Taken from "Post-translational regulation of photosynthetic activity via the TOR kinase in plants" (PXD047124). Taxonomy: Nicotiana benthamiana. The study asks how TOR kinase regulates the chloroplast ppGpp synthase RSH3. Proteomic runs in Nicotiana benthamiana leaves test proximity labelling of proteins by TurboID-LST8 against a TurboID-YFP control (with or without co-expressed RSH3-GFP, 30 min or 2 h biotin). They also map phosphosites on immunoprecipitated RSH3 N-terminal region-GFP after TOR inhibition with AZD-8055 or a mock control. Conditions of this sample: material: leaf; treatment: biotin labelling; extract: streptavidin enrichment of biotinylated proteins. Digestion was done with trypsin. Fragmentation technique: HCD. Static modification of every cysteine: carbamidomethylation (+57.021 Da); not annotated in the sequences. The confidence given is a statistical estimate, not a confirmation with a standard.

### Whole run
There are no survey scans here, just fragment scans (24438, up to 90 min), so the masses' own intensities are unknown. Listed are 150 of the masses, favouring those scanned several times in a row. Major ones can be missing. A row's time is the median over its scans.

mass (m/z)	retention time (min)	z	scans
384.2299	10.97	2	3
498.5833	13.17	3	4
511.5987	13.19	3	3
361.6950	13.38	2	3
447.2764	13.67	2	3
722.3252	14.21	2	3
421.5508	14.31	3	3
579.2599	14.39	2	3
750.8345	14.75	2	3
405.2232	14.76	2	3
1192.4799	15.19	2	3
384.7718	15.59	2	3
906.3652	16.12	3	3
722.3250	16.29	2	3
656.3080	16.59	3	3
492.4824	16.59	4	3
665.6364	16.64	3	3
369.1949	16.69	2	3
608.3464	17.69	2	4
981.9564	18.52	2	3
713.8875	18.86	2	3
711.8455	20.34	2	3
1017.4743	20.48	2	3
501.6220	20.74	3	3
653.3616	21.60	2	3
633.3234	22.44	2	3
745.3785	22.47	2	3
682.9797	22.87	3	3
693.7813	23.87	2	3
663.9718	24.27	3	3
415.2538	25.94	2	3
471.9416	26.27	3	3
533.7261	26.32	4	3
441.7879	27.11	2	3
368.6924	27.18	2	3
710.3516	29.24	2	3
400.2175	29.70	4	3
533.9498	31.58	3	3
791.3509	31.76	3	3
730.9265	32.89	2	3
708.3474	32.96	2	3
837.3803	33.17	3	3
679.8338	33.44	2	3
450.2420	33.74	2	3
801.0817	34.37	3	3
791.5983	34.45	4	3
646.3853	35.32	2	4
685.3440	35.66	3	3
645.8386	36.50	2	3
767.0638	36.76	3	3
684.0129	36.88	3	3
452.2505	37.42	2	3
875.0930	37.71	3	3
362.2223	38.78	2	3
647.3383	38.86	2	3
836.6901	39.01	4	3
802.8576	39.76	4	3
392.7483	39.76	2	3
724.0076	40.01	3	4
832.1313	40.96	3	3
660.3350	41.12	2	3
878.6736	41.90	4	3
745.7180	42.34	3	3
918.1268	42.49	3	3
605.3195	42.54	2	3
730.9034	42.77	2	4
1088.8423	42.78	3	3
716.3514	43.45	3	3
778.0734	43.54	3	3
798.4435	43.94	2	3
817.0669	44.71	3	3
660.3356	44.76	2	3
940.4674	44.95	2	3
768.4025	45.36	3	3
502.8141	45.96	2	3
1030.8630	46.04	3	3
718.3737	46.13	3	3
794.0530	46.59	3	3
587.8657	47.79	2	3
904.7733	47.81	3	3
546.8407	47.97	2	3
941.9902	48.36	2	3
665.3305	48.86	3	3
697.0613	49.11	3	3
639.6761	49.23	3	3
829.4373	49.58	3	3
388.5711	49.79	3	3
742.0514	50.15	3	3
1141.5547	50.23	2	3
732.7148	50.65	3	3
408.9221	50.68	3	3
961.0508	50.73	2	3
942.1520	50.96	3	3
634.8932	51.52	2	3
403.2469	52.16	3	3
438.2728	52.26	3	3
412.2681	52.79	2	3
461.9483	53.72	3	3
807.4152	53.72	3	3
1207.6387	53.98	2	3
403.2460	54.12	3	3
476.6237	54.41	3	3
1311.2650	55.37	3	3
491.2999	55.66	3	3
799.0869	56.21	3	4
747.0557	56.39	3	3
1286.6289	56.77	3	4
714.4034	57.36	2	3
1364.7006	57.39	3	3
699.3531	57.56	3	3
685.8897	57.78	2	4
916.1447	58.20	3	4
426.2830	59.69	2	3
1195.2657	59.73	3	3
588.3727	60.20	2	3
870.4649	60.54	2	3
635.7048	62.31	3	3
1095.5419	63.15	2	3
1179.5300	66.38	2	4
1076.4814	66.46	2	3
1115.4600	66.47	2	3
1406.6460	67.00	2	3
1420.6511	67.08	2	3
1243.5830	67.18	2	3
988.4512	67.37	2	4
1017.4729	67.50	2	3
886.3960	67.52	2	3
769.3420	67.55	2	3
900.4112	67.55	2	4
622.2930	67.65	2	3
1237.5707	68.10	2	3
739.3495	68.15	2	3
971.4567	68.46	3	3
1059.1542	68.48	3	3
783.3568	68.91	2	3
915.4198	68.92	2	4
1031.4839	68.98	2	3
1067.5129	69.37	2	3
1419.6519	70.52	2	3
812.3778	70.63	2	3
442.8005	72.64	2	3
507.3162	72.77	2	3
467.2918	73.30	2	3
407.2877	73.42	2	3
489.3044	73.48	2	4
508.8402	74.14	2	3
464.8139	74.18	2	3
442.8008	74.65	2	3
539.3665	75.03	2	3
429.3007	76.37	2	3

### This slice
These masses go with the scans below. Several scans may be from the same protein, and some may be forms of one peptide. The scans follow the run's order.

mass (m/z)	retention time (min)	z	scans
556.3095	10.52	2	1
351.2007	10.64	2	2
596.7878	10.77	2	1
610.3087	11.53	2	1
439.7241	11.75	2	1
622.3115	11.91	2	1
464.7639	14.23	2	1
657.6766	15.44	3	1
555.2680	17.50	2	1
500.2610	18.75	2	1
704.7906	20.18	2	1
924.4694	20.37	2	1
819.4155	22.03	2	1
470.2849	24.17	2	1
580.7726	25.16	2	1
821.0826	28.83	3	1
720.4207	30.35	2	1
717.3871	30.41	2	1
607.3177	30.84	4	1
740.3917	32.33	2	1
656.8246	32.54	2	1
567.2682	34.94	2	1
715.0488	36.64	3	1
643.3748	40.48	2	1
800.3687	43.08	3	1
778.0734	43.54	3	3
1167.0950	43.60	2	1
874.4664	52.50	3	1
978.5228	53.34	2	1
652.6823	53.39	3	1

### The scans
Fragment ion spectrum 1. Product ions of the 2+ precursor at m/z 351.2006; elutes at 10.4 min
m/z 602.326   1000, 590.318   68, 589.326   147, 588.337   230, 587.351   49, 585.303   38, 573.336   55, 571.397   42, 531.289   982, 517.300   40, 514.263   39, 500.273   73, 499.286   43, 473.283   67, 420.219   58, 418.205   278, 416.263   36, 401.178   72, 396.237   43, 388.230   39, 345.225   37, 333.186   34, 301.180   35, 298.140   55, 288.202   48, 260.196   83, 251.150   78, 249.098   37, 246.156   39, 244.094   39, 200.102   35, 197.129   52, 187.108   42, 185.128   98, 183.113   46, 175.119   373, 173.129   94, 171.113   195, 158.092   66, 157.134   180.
Assigned peaks: 175.12 y1 +R; 288.20 y2 +L; 345.23 y3 +G; 416.26 y4 +A; 531.29 y5 +D; 602.33 y6 +A; 171.11 b2 +VA; 158.09 y1-NH3; 514.26 y5-NH3; 585.30 y6-NH3; 244.09 DAG internal
Leading candidate: VADAGLR
Estimated confidence: firm

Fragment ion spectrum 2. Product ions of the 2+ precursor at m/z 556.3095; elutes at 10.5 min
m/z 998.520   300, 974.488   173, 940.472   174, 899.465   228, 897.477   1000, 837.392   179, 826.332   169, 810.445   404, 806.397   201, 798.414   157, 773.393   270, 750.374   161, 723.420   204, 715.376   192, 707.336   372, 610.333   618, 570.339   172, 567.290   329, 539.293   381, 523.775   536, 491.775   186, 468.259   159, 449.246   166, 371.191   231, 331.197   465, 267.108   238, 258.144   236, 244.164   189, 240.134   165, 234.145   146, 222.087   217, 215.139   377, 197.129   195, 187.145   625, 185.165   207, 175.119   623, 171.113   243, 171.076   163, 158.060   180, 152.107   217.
Assigned peaks: 234.15 y2 +SK; 331.20 y3 +P; 468.26 y4 +H; 539.29 y5 +A; 610.33 y6 +A; 723.42 y7 +I; 810.45 y8 +S; 897.48 y9 +S; 449.25 y9²⁺; 998.52 y10 +T; 215.14 b2 +LT; 197.13 b2-H2O; 371.19 b4-H2O; 187.15 a2
Leading candidate: LTSSIAAHPSK
Estimated confidence: firm

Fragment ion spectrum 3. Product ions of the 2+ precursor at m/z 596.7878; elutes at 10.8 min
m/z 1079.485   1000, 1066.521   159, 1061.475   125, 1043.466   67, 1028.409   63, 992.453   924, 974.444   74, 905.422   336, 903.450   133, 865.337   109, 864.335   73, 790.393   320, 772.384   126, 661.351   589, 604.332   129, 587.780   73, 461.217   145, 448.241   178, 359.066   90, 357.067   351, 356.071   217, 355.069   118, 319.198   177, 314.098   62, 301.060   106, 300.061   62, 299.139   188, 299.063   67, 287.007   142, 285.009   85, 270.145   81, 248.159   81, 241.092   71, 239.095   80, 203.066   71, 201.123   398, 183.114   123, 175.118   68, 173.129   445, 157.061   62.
Assigned peaks: 248.16 y2 +TK; 319.20 y3 +A; 448.24 y4 +E; 604.33 y6 +GV; 661.35 y7 +G; 790.39 y8 +E; 905.42 y9 +D; 992.45 y10 +S; 1079.49 y11 +S; 201.12 b2 +IS; 772.38 y8-H2O; 974.44 y10-H2O; 1061.48 y11-H2O; 183.11 b2-H2O; 270.15 b3-H2O; 173.13 a2; 587.78 precursor-H2O²⁺; 203.07 SD internal
Leading candidate: ISSDEGGVEATK
Estimated confidence: firm

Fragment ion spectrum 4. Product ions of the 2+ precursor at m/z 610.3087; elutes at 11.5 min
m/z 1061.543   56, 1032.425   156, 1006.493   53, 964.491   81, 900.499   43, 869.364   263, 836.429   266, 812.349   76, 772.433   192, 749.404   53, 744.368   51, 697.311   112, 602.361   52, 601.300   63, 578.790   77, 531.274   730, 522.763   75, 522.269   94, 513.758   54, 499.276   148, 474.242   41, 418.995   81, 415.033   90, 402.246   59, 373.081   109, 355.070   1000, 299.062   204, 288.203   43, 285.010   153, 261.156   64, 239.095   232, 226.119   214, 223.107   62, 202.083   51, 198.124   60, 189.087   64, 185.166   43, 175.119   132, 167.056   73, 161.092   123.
Assigned peaks: 175.12 y1 +R; 402.25 y3 +QV; 602.36 y5 +TV; 749.40 y6 +M[+15.9949]; 836.43 y7 +S; 964.49 y8 +Q; 1061.54 y9 +P; 531.27 y9²⁺; 772.43 y7-CH4SO; 499.28 y9-CH4SO²⁺; 522.27 y9-H2O²⁺; 522.76 y9-NH3²⁺; 601.30 precursor-H2O²⁺
Leading candidate: ASPQSM[+15.9949]TVQVR
Estimated confidence: firm

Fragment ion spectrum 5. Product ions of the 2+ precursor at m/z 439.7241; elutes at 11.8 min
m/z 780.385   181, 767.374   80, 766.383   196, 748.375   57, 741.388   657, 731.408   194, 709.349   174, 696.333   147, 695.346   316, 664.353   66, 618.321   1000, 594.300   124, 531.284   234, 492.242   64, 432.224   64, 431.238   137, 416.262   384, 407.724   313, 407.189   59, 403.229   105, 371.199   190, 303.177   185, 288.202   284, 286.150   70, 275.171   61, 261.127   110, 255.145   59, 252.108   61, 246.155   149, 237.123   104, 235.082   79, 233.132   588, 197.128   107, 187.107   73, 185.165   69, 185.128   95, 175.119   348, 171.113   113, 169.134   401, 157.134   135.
Assigned peaks: 175.12 y1 +R; 303.18 y2 +Q; 416.26 y3 +I; 531.28 y4 +D; 618.32 y5 +S; 731.41 y6 +L; 261.13 b2 +M[+15.9949]L; 286.15 y2-NH3; 197.13 b2-CH4SO; 233.13 a2; 407.72 precursor-CH4SO²⁺
Leading candidate: M[+15.9949]LSDIQR
Estimated confidence: firm
Further peaks fit a co-eluting peptide: IATYANAR, 2+, precursor 440.24. Ions: 185.13 b2; 246.16 y2; 431.24 y4; 594.30 y5; 695.35 y6; 766.38 y7

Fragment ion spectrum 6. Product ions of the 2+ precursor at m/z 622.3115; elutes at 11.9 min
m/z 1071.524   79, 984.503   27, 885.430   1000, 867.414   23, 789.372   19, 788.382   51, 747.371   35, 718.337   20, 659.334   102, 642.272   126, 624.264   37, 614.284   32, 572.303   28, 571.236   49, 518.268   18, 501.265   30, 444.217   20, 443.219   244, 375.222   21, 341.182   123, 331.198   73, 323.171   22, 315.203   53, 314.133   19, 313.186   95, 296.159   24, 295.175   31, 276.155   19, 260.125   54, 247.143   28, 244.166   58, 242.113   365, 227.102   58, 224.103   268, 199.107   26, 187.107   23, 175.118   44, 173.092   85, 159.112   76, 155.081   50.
Assigned peaks: 244.17 y2 +PK; 315.20 y3 +A; 501.27 y5 +GE; 572.30 y6 +A; 659.33 y7 +S; 788.38 y8 +E; 885.43 y9 +P; 443.22 y9²⁺; 984.50 y10 +V; 1071.52 y11 +S; 173.09 b2 +AT; 260.13 b3 +S; 867.41 y9-H2O; 155.08 b2-H2O; 242.11 b3-H2O; 341.18 b4-H2O; 159.11 SV-CO internal; 187.11 SV internal; 199.11 PE-CO internal; 227.10 PE internal; 314.13 PES internal; 571.24 PESAGE internal
Leading candidate: ATSVPESAGEAPK
Estimated confidence: firm

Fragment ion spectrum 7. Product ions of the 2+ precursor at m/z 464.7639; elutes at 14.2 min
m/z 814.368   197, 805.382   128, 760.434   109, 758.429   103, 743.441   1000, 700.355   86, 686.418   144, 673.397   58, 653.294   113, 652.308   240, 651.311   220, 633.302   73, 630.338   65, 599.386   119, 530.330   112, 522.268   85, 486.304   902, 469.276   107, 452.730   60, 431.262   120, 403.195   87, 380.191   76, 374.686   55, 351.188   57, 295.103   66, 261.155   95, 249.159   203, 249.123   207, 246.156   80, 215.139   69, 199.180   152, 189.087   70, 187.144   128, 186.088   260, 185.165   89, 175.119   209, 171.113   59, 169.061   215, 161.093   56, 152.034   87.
Assigned peaks: 175.12 y1 +R; 486.30 y4 +PLT; 599.39 y5 +I; 686.42 y6 +S; 743.44 y7 +G; 186.09 b2 +GQ; 469.28 y4-NH3; 169.06 b2-NH3; 522.27 b6-H2O; 187.14 LT-CO internal; 215.14 LT internal
Leading candidate: GQGSIPLTR
Estimated confidence: firm

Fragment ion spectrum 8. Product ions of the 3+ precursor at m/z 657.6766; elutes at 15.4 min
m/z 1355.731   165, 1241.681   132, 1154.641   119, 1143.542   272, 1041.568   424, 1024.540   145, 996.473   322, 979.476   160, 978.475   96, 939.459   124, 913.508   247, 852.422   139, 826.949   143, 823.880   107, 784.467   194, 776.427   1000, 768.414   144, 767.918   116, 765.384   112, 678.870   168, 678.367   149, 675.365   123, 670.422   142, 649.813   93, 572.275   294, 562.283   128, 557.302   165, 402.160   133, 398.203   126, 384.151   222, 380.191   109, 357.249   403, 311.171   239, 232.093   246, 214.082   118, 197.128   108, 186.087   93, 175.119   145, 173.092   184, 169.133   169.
Assigned peaks: no ion series assigned
Leading candidate: unassigned

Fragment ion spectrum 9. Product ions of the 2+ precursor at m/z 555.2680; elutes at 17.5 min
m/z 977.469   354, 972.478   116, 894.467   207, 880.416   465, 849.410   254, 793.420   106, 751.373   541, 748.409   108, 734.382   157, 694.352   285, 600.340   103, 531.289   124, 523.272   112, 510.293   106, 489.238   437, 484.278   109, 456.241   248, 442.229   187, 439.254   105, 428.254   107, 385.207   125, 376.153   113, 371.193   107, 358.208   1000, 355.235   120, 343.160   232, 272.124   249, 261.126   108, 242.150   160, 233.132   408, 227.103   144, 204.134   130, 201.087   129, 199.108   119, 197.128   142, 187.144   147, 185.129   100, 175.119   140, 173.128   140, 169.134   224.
Assigned peaks: 204.13 y2 +GK; 358.21 y4 +PG; 734.38 y7 +YNV; 849.41 y8 +D; 261.13 b2 +M[+15.9949]L; 376.15 b3 +D; 197.13 b2-CH4SO; 233.13 a2; 523.27 precursor-CH4SO²⁺
Leading candidate: M[+15.9949]LDYNVPGGK
Estimated confidence: good

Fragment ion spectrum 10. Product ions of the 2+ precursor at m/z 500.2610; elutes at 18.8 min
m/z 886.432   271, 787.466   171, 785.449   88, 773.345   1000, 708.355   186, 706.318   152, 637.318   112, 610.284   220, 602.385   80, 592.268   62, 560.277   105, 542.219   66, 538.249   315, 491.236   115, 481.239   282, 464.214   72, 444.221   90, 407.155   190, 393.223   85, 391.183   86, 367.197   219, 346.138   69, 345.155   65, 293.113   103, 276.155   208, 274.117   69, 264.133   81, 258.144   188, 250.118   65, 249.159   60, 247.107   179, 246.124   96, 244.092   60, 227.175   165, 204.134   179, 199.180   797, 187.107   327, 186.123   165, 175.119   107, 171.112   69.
Assigned peaks: 204.13 y2 +GK; 367.20 y3 +Y; 481.24 y4 +N; 610.28 y5 +E; 773.35 y6 +Y; 886.43 y7 +L; 227.18 b2 +LL; 186.12 y2-H2O; 187.11 y2-NH3; 464.21 y4-NH3; 592.27 y5-H2O; 199.18 a2; 244.09 EN internal; 293.11 YE internal; 407.16 YEN internal
Leading candidate: LLYENYGK
Estimated confidence: firm

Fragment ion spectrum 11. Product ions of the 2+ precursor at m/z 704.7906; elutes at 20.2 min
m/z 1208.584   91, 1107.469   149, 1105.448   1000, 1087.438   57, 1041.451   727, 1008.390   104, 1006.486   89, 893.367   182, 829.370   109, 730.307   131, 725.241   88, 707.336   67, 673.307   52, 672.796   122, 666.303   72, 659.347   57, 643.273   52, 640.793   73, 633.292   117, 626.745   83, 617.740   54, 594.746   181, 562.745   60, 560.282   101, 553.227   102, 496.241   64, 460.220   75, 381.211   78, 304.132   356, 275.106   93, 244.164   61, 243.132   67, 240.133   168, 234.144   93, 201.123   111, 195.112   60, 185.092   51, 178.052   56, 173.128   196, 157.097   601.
Assigned peaks: 234.14 y2 +SK; 381.21 y3 +F; 496.24 y4 +D; 643.27 y5 +M[+15.9949]; 730.31 y6 +S; 893.37 y7 +Y; 1008.39 y8 +D; 1105.45 y9 +P; 553.23 y9²⁺; 626.75 y10²⁺ +M[+15.9949]; 157.10 b2 +GV; 304.13 b3 +M[+15.9949]; 666.30 y6-CH4SO; 829.37 y7-CH4SO; 1041.45 y9-CH4SO; 1087.44 y9-H2O; 594.75 y10-CH4SO²⁺; 617.74 y10-H2O²⁺; 240.13 b3-CH4SO; 725.24 PDYSM[+15.9949]D internal
Leading candidate: GVM[+15.9949]PDYSM[+15.9949]DFSK
Estimated confidence: firm

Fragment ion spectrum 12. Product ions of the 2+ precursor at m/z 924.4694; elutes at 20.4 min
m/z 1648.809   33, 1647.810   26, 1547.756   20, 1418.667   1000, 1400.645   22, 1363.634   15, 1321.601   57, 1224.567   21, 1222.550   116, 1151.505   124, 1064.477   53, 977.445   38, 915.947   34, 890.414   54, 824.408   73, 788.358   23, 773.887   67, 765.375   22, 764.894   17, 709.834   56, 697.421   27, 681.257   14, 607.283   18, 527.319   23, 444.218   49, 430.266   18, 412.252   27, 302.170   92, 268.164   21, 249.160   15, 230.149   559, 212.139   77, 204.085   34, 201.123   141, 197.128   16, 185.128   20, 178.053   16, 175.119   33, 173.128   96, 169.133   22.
Assigned peaks: 175.12 y1 +R; 444.22 y4 +GPD; 607.28 y5 +Y; 890.41 y7 +PW; 977.45 y8 +S; 1064.48 y9 +S; 1151.51 y10 +S; 1222.55 y11 +A; 1321.60 y12 +V; 1418.67 y13 +P; 709.83 y13²⁺; 773.89 y14²⁺ +K; 1647.81 y15 +T; 824.41 y15²⁺; 201.12 b2 +TV; 302.17 b3 +T; 430.27 b4 +K; 527.32 b5 +P; 697.42 b7 +VA; 1400.65 y13-H2O; 765.38 y14-NH3²⁺; 412.25 b4-H2O; 173.13 a2; 915.95 precursor-NH3²⁺; 169.13 PV-CO internal; 197.13 PV internal; 212.14 TK-H2O internal; 230.15 TK internal; 268.16 PVA internal; 1648.81 y15 iso1
Leading candidate: TVTKPVASSSPWYGPDR
Estimated confidence: fair

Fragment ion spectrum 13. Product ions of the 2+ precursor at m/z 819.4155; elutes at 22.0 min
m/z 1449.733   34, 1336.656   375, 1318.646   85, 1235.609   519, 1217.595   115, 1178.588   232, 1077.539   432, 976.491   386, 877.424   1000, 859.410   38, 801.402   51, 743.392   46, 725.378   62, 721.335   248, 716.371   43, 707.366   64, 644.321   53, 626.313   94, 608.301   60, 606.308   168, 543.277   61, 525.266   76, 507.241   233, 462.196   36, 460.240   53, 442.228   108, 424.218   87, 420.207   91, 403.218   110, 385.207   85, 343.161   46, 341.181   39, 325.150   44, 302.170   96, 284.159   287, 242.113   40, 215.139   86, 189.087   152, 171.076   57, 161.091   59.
Assigned peaks: 420.21 y4; 507.24 y5 +S; 606.31 y6 +V; 721.34 y7 +D; 877.42 y9 +GV; 976.49 y10 +V; 1077.54 y11 +T; 1178.59 y12 +T; 1235.61 y13 +G; 1336.66 y14 +T; 1449.73 y15 +L; 725.38 y15²⁺; 189.09 b2 +TS; 302.17 b3 +L; 403.22 b4 +T; 460.24 b5 +G; 859.41 y9-H2O; 1217.60 y13-H2O; 1318.65 y14-H2O; 716.37 y15-H2O²⁺; 171.08 b2-H2O; 284.16 b3-H2O; 385.21 b4-H2O; 442.23 b5-H2O; 543.28 b6-H2O; 644.32 b7-H2O; 743.39 b8-H2O; 161.09 a2; 215.14 LT internal
Leading candidate: TSLTGTTVGVDVSGSEK
Estimated confidence: firm

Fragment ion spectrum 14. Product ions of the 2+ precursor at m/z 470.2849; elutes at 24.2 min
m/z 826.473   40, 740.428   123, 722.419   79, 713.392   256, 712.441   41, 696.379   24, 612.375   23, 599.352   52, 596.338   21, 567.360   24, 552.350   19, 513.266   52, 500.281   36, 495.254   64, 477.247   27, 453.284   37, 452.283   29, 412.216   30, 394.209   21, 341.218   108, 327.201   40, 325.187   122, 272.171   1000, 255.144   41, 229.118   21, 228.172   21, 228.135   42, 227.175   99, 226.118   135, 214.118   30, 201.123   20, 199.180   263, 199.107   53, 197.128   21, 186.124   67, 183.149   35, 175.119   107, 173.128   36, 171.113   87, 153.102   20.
Assigned peaks: 175.12 y1 +R; 272.17 y2 +P; 500.28 y4 +ID; 599.35 y5 +V; 713.39 y6 +N; 826.47 y7 +L; 227.18 b2 +LL; 341.22 b3 +N; 255.14 y2-NH3; 199.18 a2; 186.12 NV-CO internal; 201.12 ID-CO internal; 214.12 NV internal; 228.14 LN internal; 229.12 ID internal; 327.20 LNV internal
Leading candidate: LLNVIDPR
Estimated confidence: firm

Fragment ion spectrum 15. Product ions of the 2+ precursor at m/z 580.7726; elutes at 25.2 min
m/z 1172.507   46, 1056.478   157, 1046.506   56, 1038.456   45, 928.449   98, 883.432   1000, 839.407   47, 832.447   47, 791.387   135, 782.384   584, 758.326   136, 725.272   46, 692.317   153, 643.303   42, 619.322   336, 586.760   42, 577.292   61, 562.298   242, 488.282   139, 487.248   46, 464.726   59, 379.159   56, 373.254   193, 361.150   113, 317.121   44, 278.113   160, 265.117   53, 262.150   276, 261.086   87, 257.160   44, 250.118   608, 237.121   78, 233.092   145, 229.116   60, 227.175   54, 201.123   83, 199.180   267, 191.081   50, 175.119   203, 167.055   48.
Assigned peaks: 175.12 y1 +R; 373.25 y3 +VV; 488.28 y4 +D; 619.32 y5 +M; 782.38 y6 +Y; 883.43 y7 +T; 278.11 b2 +NY; 379.16 b3 +T; 257.16 y2-NH3; 261.09 b2-NH3; 361.15 b3-H2O; 250.12 a2; 237.12 YT-CO internal; 265.12 YT internal
Leading candidate: NYTYMDVVR
Estimated confidence: firm

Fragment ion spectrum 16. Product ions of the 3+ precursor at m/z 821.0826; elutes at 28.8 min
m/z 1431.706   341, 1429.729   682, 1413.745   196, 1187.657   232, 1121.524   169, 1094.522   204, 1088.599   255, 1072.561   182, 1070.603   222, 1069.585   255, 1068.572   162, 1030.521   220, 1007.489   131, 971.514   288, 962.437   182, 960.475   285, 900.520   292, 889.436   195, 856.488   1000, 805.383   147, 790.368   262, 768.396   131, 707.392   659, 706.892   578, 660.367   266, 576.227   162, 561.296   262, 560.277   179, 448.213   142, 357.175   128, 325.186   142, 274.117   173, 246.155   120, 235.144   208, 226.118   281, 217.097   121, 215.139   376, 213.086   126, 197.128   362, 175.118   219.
Assigned peaks: 175.12 y1 +R; 448.21 y4 +SAD; 561.30 y5 +L; 660.37 y6 +V; 856.49 y8 +PV; 971.51 y9 +D; 1072.56 y10 +T; 1431.71 y13 +PDF; 1030.52 b9; 235.14 a2; 576.23 PDFTD internal
Leading candidate: VYTKPQGQQPDFTDPVVLSADR
Estimated confidence: good

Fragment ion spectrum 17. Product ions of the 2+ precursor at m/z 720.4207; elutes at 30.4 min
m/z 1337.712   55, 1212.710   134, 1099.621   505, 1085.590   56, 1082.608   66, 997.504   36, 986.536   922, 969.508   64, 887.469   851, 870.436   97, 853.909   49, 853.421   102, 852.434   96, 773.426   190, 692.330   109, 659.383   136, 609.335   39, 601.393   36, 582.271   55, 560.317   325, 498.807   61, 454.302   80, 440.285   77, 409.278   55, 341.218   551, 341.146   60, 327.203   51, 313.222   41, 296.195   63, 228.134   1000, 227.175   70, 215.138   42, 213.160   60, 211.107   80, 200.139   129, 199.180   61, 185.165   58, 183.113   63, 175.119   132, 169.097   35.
Assigned peaks: 175.12 y1 +R; 560.32 y5; 659.38 y6 +V; 773.43 y7 +N; 887.47 y8 +N; 986.54 y9 +V; 1099.62 y10 +L; 1212.71 y11 +I; 228.13 b2 +LN; 341.22 b3 +I; 454.30 b4 +L; 870.44 y8-NH3; 969.51 y9-NH3; 211.11 b2-NH3; 200.14 a2; 313.22 a3; 185.17 LV-CO internal; 199.18 IL-CO internal; 213.16 LV internal; 227.18 IL internal; 327.20 LVN internal; 440.29 NILV internal
Leading candidate: LNILVNNVGTNIR
Estimated confidence: firm

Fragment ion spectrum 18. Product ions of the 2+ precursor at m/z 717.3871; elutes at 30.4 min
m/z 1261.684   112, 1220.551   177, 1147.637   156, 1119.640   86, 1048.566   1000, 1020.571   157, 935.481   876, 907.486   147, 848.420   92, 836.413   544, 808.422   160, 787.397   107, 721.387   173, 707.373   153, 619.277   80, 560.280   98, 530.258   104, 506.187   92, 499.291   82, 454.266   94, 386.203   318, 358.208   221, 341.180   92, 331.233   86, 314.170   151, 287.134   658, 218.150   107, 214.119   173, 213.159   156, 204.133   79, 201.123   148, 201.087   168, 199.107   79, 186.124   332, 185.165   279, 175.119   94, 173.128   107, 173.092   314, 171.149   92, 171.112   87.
Assigned peaks: 218.15 y2 +AK; 331.23 y3 +I; 721.39 y6 +ENF; 836.41 y7 +D; 935.48 y8 +V; 1048.57 y9 +L; 1147.64 y10 +V; 1261.68 y11 +N; 173.09 b2 +TA; 287.13 b3 +N; 386.20 b4 +V; 499.29 b5 +L; 201.12 y2-NH3; 358.21 a4; 185.17 VL-CO internal; 186.12 NV-CO internal; 213.16 VL internal; 214.12 NV internal; 506.19 DENF internal
Leading candidate: TANVLVDENFIAK
Estimated confidence: firm

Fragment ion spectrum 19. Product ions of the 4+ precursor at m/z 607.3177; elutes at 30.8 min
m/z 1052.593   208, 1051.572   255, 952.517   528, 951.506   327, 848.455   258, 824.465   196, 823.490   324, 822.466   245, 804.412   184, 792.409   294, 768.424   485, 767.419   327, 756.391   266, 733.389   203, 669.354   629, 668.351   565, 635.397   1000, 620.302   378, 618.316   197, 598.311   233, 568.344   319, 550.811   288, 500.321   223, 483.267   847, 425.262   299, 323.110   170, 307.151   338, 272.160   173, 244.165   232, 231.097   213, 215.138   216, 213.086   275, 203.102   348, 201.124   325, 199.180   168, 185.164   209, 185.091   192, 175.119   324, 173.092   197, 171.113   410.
Assigned peaks: 175.12 y1 +R; 425.26 y3 +IH; 635.40 y5 +PI; 618.32 y11²⁺; 756.39 y13²⁺ +YL; 848.46 y15²⁺ +LA; 171.11 b2 +VA; 272.16 b3 +T; 244.17 a3
Leading candidate: VATETASALAYLHSSAAM[+15.9949]PIIHR
Estimated confidence: good
Further peaks fit a co-eluting peptide: HVVFGQVVEGYDVIKK, 3+, precursor 606.34. Ions: 483.27 b4; 668.35 b6; 767.42 b7; 822.47 y7

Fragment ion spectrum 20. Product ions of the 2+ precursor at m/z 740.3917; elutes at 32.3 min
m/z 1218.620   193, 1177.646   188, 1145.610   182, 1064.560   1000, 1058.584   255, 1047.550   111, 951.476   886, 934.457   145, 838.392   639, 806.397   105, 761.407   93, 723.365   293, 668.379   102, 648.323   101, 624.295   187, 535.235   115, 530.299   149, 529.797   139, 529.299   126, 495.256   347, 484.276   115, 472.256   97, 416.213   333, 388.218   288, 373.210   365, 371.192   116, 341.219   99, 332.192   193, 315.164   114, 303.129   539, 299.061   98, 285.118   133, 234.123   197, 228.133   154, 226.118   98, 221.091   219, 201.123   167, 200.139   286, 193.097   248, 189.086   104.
Assigned peaks: 332.19 y3 +NAK; 495.26 y4 +Y; 624.30 y5 +E; 723.37 y6 +V; 838.39 y7 +D; 951.48 y8 +L; 1064.56 y9 +L; 1177.65 y10 +I; 189.09 b2 +TS; 303.13 b3 +N; 416.21 b4 +I; 529.30 b5 +L; 200.14 y2-H2O; 201.12 y2-NH3; 315.16 y3-NH3; 934.46 y8-NH3; 285.12 b3-H2O; 388.22 a4; 228.13 NI internal; 341.22 NIL internal
Leading candidate: TSNILLDVEYNAK
Estimated confidence: firm

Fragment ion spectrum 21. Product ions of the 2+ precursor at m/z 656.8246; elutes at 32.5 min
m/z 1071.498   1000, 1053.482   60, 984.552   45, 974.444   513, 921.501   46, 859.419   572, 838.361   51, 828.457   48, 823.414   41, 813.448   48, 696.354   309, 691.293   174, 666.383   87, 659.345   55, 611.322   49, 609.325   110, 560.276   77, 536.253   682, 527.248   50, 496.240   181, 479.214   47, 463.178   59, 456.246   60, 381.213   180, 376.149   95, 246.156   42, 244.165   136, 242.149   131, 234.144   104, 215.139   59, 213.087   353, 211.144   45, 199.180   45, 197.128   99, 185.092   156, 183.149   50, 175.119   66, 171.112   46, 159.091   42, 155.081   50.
Assigned peaks: 234.14 y2 +SK; 381.21 y3 +F; 496.24 y4 +D; 609.33 y5 +L; 696.35 y6 +S; 859.42 y7 +Y; 974.44 y8 +D; 1071.50 y9 +P; 536.25 y9²⁺; 242.15 b3 +GAL; 479.21 y4-NH3; 1053.48 y9-H2O; 527.25 y9-H2O²⁺; 183.15 LP-CO internal; 185.09 PD-CO internal; 211.14 LP internal; 213.09 PD internal; 376.15 PDY internal; 691.29 PDYSLD internal
Leading candidate: GALPDYSLDFSK
Estimated confidence: firm

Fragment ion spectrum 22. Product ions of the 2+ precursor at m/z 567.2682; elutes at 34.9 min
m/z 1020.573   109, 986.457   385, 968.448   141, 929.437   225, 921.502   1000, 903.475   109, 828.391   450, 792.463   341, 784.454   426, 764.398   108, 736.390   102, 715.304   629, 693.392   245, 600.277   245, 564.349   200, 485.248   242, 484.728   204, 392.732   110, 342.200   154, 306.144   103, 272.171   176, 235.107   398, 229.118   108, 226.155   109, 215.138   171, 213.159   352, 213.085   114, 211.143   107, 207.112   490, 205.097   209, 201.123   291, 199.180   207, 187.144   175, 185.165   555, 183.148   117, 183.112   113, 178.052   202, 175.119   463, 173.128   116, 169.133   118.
Assigned peaks: 175.12 y1 +R; 485.25 y3 +YF; 600.28 y4 +D; 715.30 y5 +D; 828.39 y6 +L; 929.44 y7 +T; 986.46 y8 +G; 205.10 b2 +FG; 306.14 b3 +T; 968.45 y8-H2O; 484.73 y8-H2O²⁺
Leading candidate: FGTLDDYFR
Estimated confidence: firm

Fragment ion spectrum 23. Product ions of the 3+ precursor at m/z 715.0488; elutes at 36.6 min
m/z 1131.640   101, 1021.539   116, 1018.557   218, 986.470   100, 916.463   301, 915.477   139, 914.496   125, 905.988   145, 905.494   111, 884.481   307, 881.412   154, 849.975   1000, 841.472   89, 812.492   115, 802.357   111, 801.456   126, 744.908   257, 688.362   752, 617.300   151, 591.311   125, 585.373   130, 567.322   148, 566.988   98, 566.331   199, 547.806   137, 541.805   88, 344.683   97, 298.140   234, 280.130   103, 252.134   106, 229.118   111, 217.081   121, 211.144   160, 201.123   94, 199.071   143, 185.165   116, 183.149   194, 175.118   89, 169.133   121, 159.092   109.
Assigned peaks: 812.49 y8; 1131.64 y10 +YR; 566.33 y10²⁺; 688.36 y12²⁺ +ED; 744.91 y13²⁺ +L; 801.46 y14²⁺ +L; 849.98 y15²⁺ +P; 914.50 y16²⁺ +E; 217.08 b2 +ES; 841.47 y15-NH3²⁺; 905.49 y16-H2O²⁺; 905.99 y16-NH3²⁺; 199.07 b2-H2O; 298.14 b3-H2O; 183.15 PL-CO internal; 201.12 SL internal; 211.14 PL internal; 229.12 VE internal; 252.13 PPG internal
Leading candidate: ESVEPLLEDYRPPGITSLK
Estimated confidence: good

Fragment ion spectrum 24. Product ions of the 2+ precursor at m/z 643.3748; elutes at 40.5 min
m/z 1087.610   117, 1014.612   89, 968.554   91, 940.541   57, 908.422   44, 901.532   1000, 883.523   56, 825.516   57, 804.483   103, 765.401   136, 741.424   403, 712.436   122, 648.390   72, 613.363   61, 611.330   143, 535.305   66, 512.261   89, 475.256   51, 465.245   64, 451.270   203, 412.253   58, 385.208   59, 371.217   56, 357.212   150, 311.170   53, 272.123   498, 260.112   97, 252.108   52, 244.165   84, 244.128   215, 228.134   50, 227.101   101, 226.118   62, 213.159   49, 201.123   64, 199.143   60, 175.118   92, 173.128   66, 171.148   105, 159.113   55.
Assigned peaks: 175.12 y1 +R; 613.36 y5; 712.44 y6 +V; 825.52 y7 +I; 940.54 y8 +D; 1087.61 y9 +F; 199.14 b2 +VV; 535.31 y9-H2O²⁺; 171.15 a2
Leading candidate: VVFDIVEVPLR
Estimated confidence: good
Further peaks fit a co-eluting peptide: NHLFVPGPVNIPEQVLR, 3+, precursor 643.70. Ions: 252.11 b2; 512.26 b4; 611.33 b5; 741.42 y6; 765.40 b7; 968.55 y8

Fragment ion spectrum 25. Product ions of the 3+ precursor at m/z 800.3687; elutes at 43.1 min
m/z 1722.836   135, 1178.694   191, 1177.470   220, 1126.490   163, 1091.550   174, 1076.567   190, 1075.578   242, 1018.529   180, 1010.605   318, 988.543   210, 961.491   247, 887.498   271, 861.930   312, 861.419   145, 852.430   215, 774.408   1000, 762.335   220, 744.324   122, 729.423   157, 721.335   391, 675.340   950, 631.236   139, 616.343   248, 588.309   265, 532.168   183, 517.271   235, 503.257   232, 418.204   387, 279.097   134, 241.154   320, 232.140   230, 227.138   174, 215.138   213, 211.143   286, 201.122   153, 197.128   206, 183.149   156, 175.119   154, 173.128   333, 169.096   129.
Assigned peaks: 175.12 y1 +R; 232.14 y2 +G; 418.20 y4 +GE; 517.27 y5 +V; 588.31 y6 +A; 675.34 y7 +S; 774.41 y8 +V; 887.50 y9 +I; 988.54 y10 +T; 1075.58 y11 +S; 762.34 b7; 1177.47 b11; 532.17 b5-H2O; 631.24 b6-H2O; 744.32 b7-H2O; 197.13 TI-H2O internal; 215.14 TI internal
Leading candidate: EASDM[+15.9949]VLADDNFSTIVSAVGEGR
Estimated confidence: good

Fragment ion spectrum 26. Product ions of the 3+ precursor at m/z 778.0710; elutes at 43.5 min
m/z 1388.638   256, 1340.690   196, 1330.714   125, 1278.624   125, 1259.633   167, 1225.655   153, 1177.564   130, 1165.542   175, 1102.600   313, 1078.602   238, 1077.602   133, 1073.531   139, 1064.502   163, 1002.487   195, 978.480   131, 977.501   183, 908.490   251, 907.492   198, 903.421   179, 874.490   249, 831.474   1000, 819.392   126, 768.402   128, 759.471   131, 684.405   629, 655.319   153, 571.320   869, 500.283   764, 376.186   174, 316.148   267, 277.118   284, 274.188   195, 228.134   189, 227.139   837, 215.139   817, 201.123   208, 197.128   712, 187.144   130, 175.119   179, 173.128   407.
Assigned peaks: 175.12 y1 +R; 274.19 y2 +V; 500.28 y4 +PE; 571.32 y5 +A; 684.41 y6 +L; 831.47 y7 +F; 1330.71 y12; 277.12 b2 +FE; 376.19 b3 +V; 903.42 b9; 1002.49 b10 +V; 1073.53 b11 +A; 1388.64 b14 +ADE; 228.13 QV internal
Leading candidate: FEVAGPSSQVAADEIFLAPEVR
Estimated confidence: good

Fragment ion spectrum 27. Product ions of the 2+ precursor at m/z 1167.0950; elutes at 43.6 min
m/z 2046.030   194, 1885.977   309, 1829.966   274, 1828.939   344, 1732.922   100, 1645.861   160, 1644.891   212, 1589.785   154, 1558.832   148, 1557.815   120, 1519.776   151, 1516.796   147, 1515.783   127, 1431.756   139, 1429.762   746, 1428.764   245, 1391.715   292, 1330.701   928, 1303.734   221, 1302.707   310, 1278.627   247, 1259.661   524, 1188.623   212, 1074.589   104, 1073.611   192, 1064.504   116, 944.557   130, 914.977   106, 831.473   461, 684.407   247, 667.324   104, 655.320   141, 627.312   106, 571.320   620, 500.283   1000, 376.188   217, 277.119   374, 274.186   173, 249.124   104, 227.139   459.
Assigned peaks: 274.19 y2 +VR; 500.28 y4 +PE; 571.32 y5 +A; 684.41 y6 +L; 831.47 y7 +F; 944.56 y8 +I; 1073.61 y9 +E; 1188.62 y10 +D; 1259.66 y11 +A; 1330.70 y12 +A; 1429.76 y13 +V; 1557.82 y14 +Q; 1644.89 y15 +S; 1828.94 y17 +PS; 914.98 y17²⁺; 1885.98 y18 +G; 277.12 b2 +FE; 376.19 b3 +V; 249.12 a2
Leading candidate: FEVAGPSSQVAADEIFLAPEVR picked at isotope +1
Estimated confidence: firm

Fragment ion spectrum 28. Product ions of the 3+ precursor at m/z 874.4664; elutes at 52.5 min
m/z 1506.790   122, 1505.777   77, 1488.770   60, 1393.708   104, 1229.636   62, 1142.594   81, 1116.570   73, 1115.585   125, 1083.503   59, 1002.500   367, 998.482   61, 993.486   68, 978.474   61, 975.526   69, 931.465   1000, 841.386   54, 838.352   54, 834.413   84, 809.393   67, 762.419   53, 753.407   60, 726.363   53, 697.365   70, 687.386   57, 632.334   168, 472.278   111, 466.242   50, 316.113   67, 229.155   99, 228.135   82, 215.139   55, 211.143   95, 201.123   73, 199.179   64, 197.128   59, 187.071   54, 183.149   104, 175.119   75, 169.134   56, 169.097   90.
Assigned peaks: 175.12 y1 +R; 632.33 y6; 834.41 y8 +AM; 931.47 y9 +P; 466.24 y9²⁺; 1002.50 y10 +A; 1115.59 y11 +I; 472.28 b5; 1393.71 b14; 1506.79 b15 +L; 975.53 b10-H2O; 1488.77 b15-H2O; 169.10 AP internal; 197.13 TL-H2O internal; 201.12 LS internal; 215.14 TL internal
Leading candidate: STLGLSYGLTLSEALIAPAMPSTTAR
Estimated confidence: good

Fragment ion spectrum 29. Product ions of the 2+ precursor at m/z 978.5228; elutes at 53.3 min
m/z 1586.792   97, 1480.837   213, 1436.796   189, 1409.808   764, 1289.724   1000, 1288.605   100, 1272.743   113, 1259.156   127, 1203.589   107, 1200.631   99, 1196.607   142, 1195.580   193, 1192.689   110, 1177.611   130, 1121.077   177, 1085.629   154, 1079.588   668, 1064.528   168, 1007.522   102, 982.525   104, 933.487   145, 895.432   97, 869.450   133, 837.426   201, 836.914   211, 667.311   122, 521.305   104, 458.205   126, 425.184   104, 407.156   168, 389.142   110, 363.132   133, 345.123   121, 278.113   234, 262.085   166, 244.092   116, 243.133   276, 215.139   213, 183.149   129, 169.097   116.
Assigned peaks: 521.31 y4; 869.45 y7 +SNF; 982.53 y8 +L; 1079.59 y9 +P; 1192.69 y10 +L; 1289.72 y11 +P; 1436.80 y12 +F; 243.13 b2 +IE; 667.31 b5 +YNF; 215.14 a2; 389.14 EYN-H2O internal; 407.16 EYN internal; 425.18 YNF internal
Leading candidate: IEYNFPLPLSNFFQVK
Estimated confidence: good

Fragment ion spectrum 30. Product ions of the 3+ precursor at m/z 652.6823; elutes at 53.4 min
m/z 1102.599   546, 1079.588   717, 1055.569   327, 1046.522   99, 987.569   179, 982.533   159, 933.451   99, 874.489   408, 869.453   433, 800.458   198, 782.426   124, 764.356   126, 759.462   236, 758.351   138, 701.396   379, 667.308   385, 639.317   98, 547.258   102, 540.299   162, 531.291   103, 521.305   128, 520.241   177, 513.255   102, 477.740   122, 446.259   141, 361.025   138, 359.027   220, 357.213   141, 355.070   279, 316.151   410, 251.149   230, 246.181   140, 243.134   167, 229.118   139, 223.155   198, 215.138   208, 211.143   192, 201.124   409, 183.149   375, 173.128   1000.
Same neutral mass as scan 29, in a different charge state and at about the same time. The peaks in common include scan 29's b2, b5, y4, y7, y8 and y9.
Assigned peaks: 246.18 y2 +VK; 521.31 y4 +FQ; 782.43 y6 +NF; 869.45 y7 +S; 982.53 y8 +L; 1079.59 y9 +P; 540.30 y9²⁺; 243.13 b2 +IE; 520.24 b4 +YN; 667.31 b5 +F; 764.36 b6 +P; 357.21 y3-NH3; 531.29 y9-H2O²⁺; 215.14 a2; 639.32 a5
Leading candidate: IEYNFPLPLSNFFQVK
Estimated confidence: firm
Further peaks fit a co-eluting peptide: SLDLDSIIAEVK, 2+, precursor 651.86. Ions: 201.12 b2; 316.15 b3; 446.26 y4; 759.46 y7; 874.49 y8; 987.57 y9; 1102.60 y10

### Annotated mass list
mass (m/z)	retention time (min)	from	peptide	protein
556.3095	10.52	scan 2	LTSSIAAHPSK	Farnesyl pyrophosphate synthase (A0A1S4BBL2)
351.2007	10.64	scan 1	VADAGLR	non-specific serine/threonine protein kinase (A0A1U7V988)
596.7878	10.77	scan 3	ISSDEGGVEATK	Wall-associated receptor kinase 2-like (A0A1S3YHB2)
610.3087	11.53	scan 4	ASPQSM[+15.9949]TVQVR	Nodal modulator 3 (A0A1U7VWN5)
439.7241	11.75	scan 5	M[+15.9949]LSDIQR	Eukaryotic initiation factor 4A-15 (Q40468)
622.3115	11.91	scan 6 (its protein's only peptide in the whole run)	ATSVPESAGEAPK	Triose phosphate/phosphate translocator, non-green plastid, chloroplastic-like (A0A1U7W1S0) (rests on one peptide)
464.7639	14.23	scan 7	GQGSIPLTR	ycf4
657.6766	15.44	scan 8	unlabelled	-
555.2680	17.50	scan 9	M[+15.9949]LDYNVPGGK	Farnesyl pyrophosphate synthase (A0A1S4BBL2)
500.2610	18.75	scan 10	LLYENYGK	Farnesyl pyrophosphate synthase (A0A1S4BBL2)
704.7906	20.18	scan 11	GVM[+15.9949]PDYSM[+15.9949]DFSK	Uncharacterized protein LOC107825137 (A0A1S4D2A3)
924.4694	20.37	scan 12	TVTKPVASSSPWYGPDR (uncertain)	-
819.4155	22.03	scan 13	TSLTGTTVGVDVSGSEK	Amino acid permease 6-like (A0A1U7Y2W1)
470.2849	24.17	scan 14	LLNVIDPR	non-specific serine/threonine protein kinase (A0A1U7XFS3)
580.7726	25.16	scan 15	NYTYMDVVR	Amino acid permease 6-like (A0A1U7Y2W1)
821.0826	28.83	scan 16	VYTKPQGQQPDFTDPVVLSADR	Developmentally-regulated G-protein 2 (A0A1U7WXK6)
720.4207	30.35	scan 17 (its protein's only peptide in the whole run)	LNILVNNVGTNIR	Tropinone reductase homolog At5g06060 (A0A1S3YNS5) (rests on one peptide)
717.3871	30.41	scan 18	TANVLVDENFIAK	non-specific serine/threonine protein kinase (A0A1U7V988)
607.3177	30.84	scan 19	VATETASALAYLHSSAAM[+15.9949]PIIHR	Wall-associated receptor kinase 2-like (A0A1S3YHB2)
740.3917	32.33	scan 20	TSNILLDVEYNAK	non-specific serine/threonine protein kinase (A0A1U7XFS3)
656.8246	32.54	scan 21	GALPDYSLDFSK	a variant or close relative of Uncharacterized protein LOC107825137 (A0A1S4D2A3)
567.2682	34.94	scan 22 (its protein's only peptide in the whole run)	FGTLDDYFR	Alpha-mannosidase (A0A1U7VA88) (rests on one peptide)
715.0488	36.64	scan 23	ESVEPLLEDYRPPGITSLK	Synaptotagmin-4 isoform X1 (A0A1U7WCP8)
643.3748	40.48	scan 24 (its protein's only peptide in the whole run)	VVFDIVEVPLR	Uncharacterized protein LOC104229981 (A0A1U7X2B2) (rests on one peptide)
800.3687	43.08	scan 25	EASDM[+15.9949]VLADDNFSTIVSAVGEGR	P-type Ca(2+) transporter (A0A1U7WCA2)
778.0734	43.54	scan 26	FEVAGPSSQVAADEIFLAPEVR	non-specific serine/threonine protein kinase (A0A1U7V988)
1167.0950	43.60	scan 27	FEVAGPSSQVAADEIFLAPEVR picked at isotope +1	non-specific serine/threonine protein kinase (A0A1U7V988)
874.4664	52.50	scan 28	STLGLSYGLTLSEALIAPAMPSTTAR	Dicarboxylate transporter 2.1, chloroplastic-like (A0A1U7W8P1)
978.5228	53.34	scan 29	IEYNFPLPLSNFFQVK	Nodal modulator 3 (A0A1U7VWN5)
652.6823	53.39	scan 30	IEYNFPLPLSNFFQVK	Nodal modulator 3 (A0A1U7VWN5)

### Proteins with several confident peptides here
- Scans 1, 18, 26 and 27: 3 peptides of non-specific serine/threonine protein kinase (LOC104213711, A0A1U7V988, Nicotiana sylvestris). These scans cover residues 205-224 and 230-251 of its 380 residues.
- Scans 2, 9 and 10: 3 peptides of Farnesyl pyrophosphate synthase (LOC107806551, A0A1S4BBL2, Nicotiana tabacum). These scans cover residues 38-47, 274-281 and 314-324 of its 342 residues.
- Scans 3 and 19: 2 peptides of Wall-associated receptor kinase 2-like (LOC107776033, A0A1S3YHB2, Nicotiana tabacum). These scans cover residues 441-452 and 568-590 of its 822 residues.
- Scans 4, 29 and 30: 2 peptides of Nodal modulator 3 (LOC104221427, A0A1U7VWN5, Nicotiana sylvestris). These scans cover residues 1018-1028 and 1077-1092 of its 1203 residues.
- Scans 11 and 21: 2 peptides of Uncharacterized protein LOC107825137 (LOC107825137, A0A1S4D2A3, Nicotiana tabacum) or of its close relatives.
- Scans 13 and 15: 2 peptides of Amino acid permease 6-like (LOC104240438, A0A1U7Y2W1, Nicotiana sylvestris). These scans cover residues 101-109 and 223-239 of its 481 residues.
- Scans 14 and 20: 2 peptides of non-specific serine/threonine protein kinase (LOC104234007, A0A1U7XFS3, Nicotiana sylvestris). These scans cover residues 208-220 and 307-314 of its 386 residues.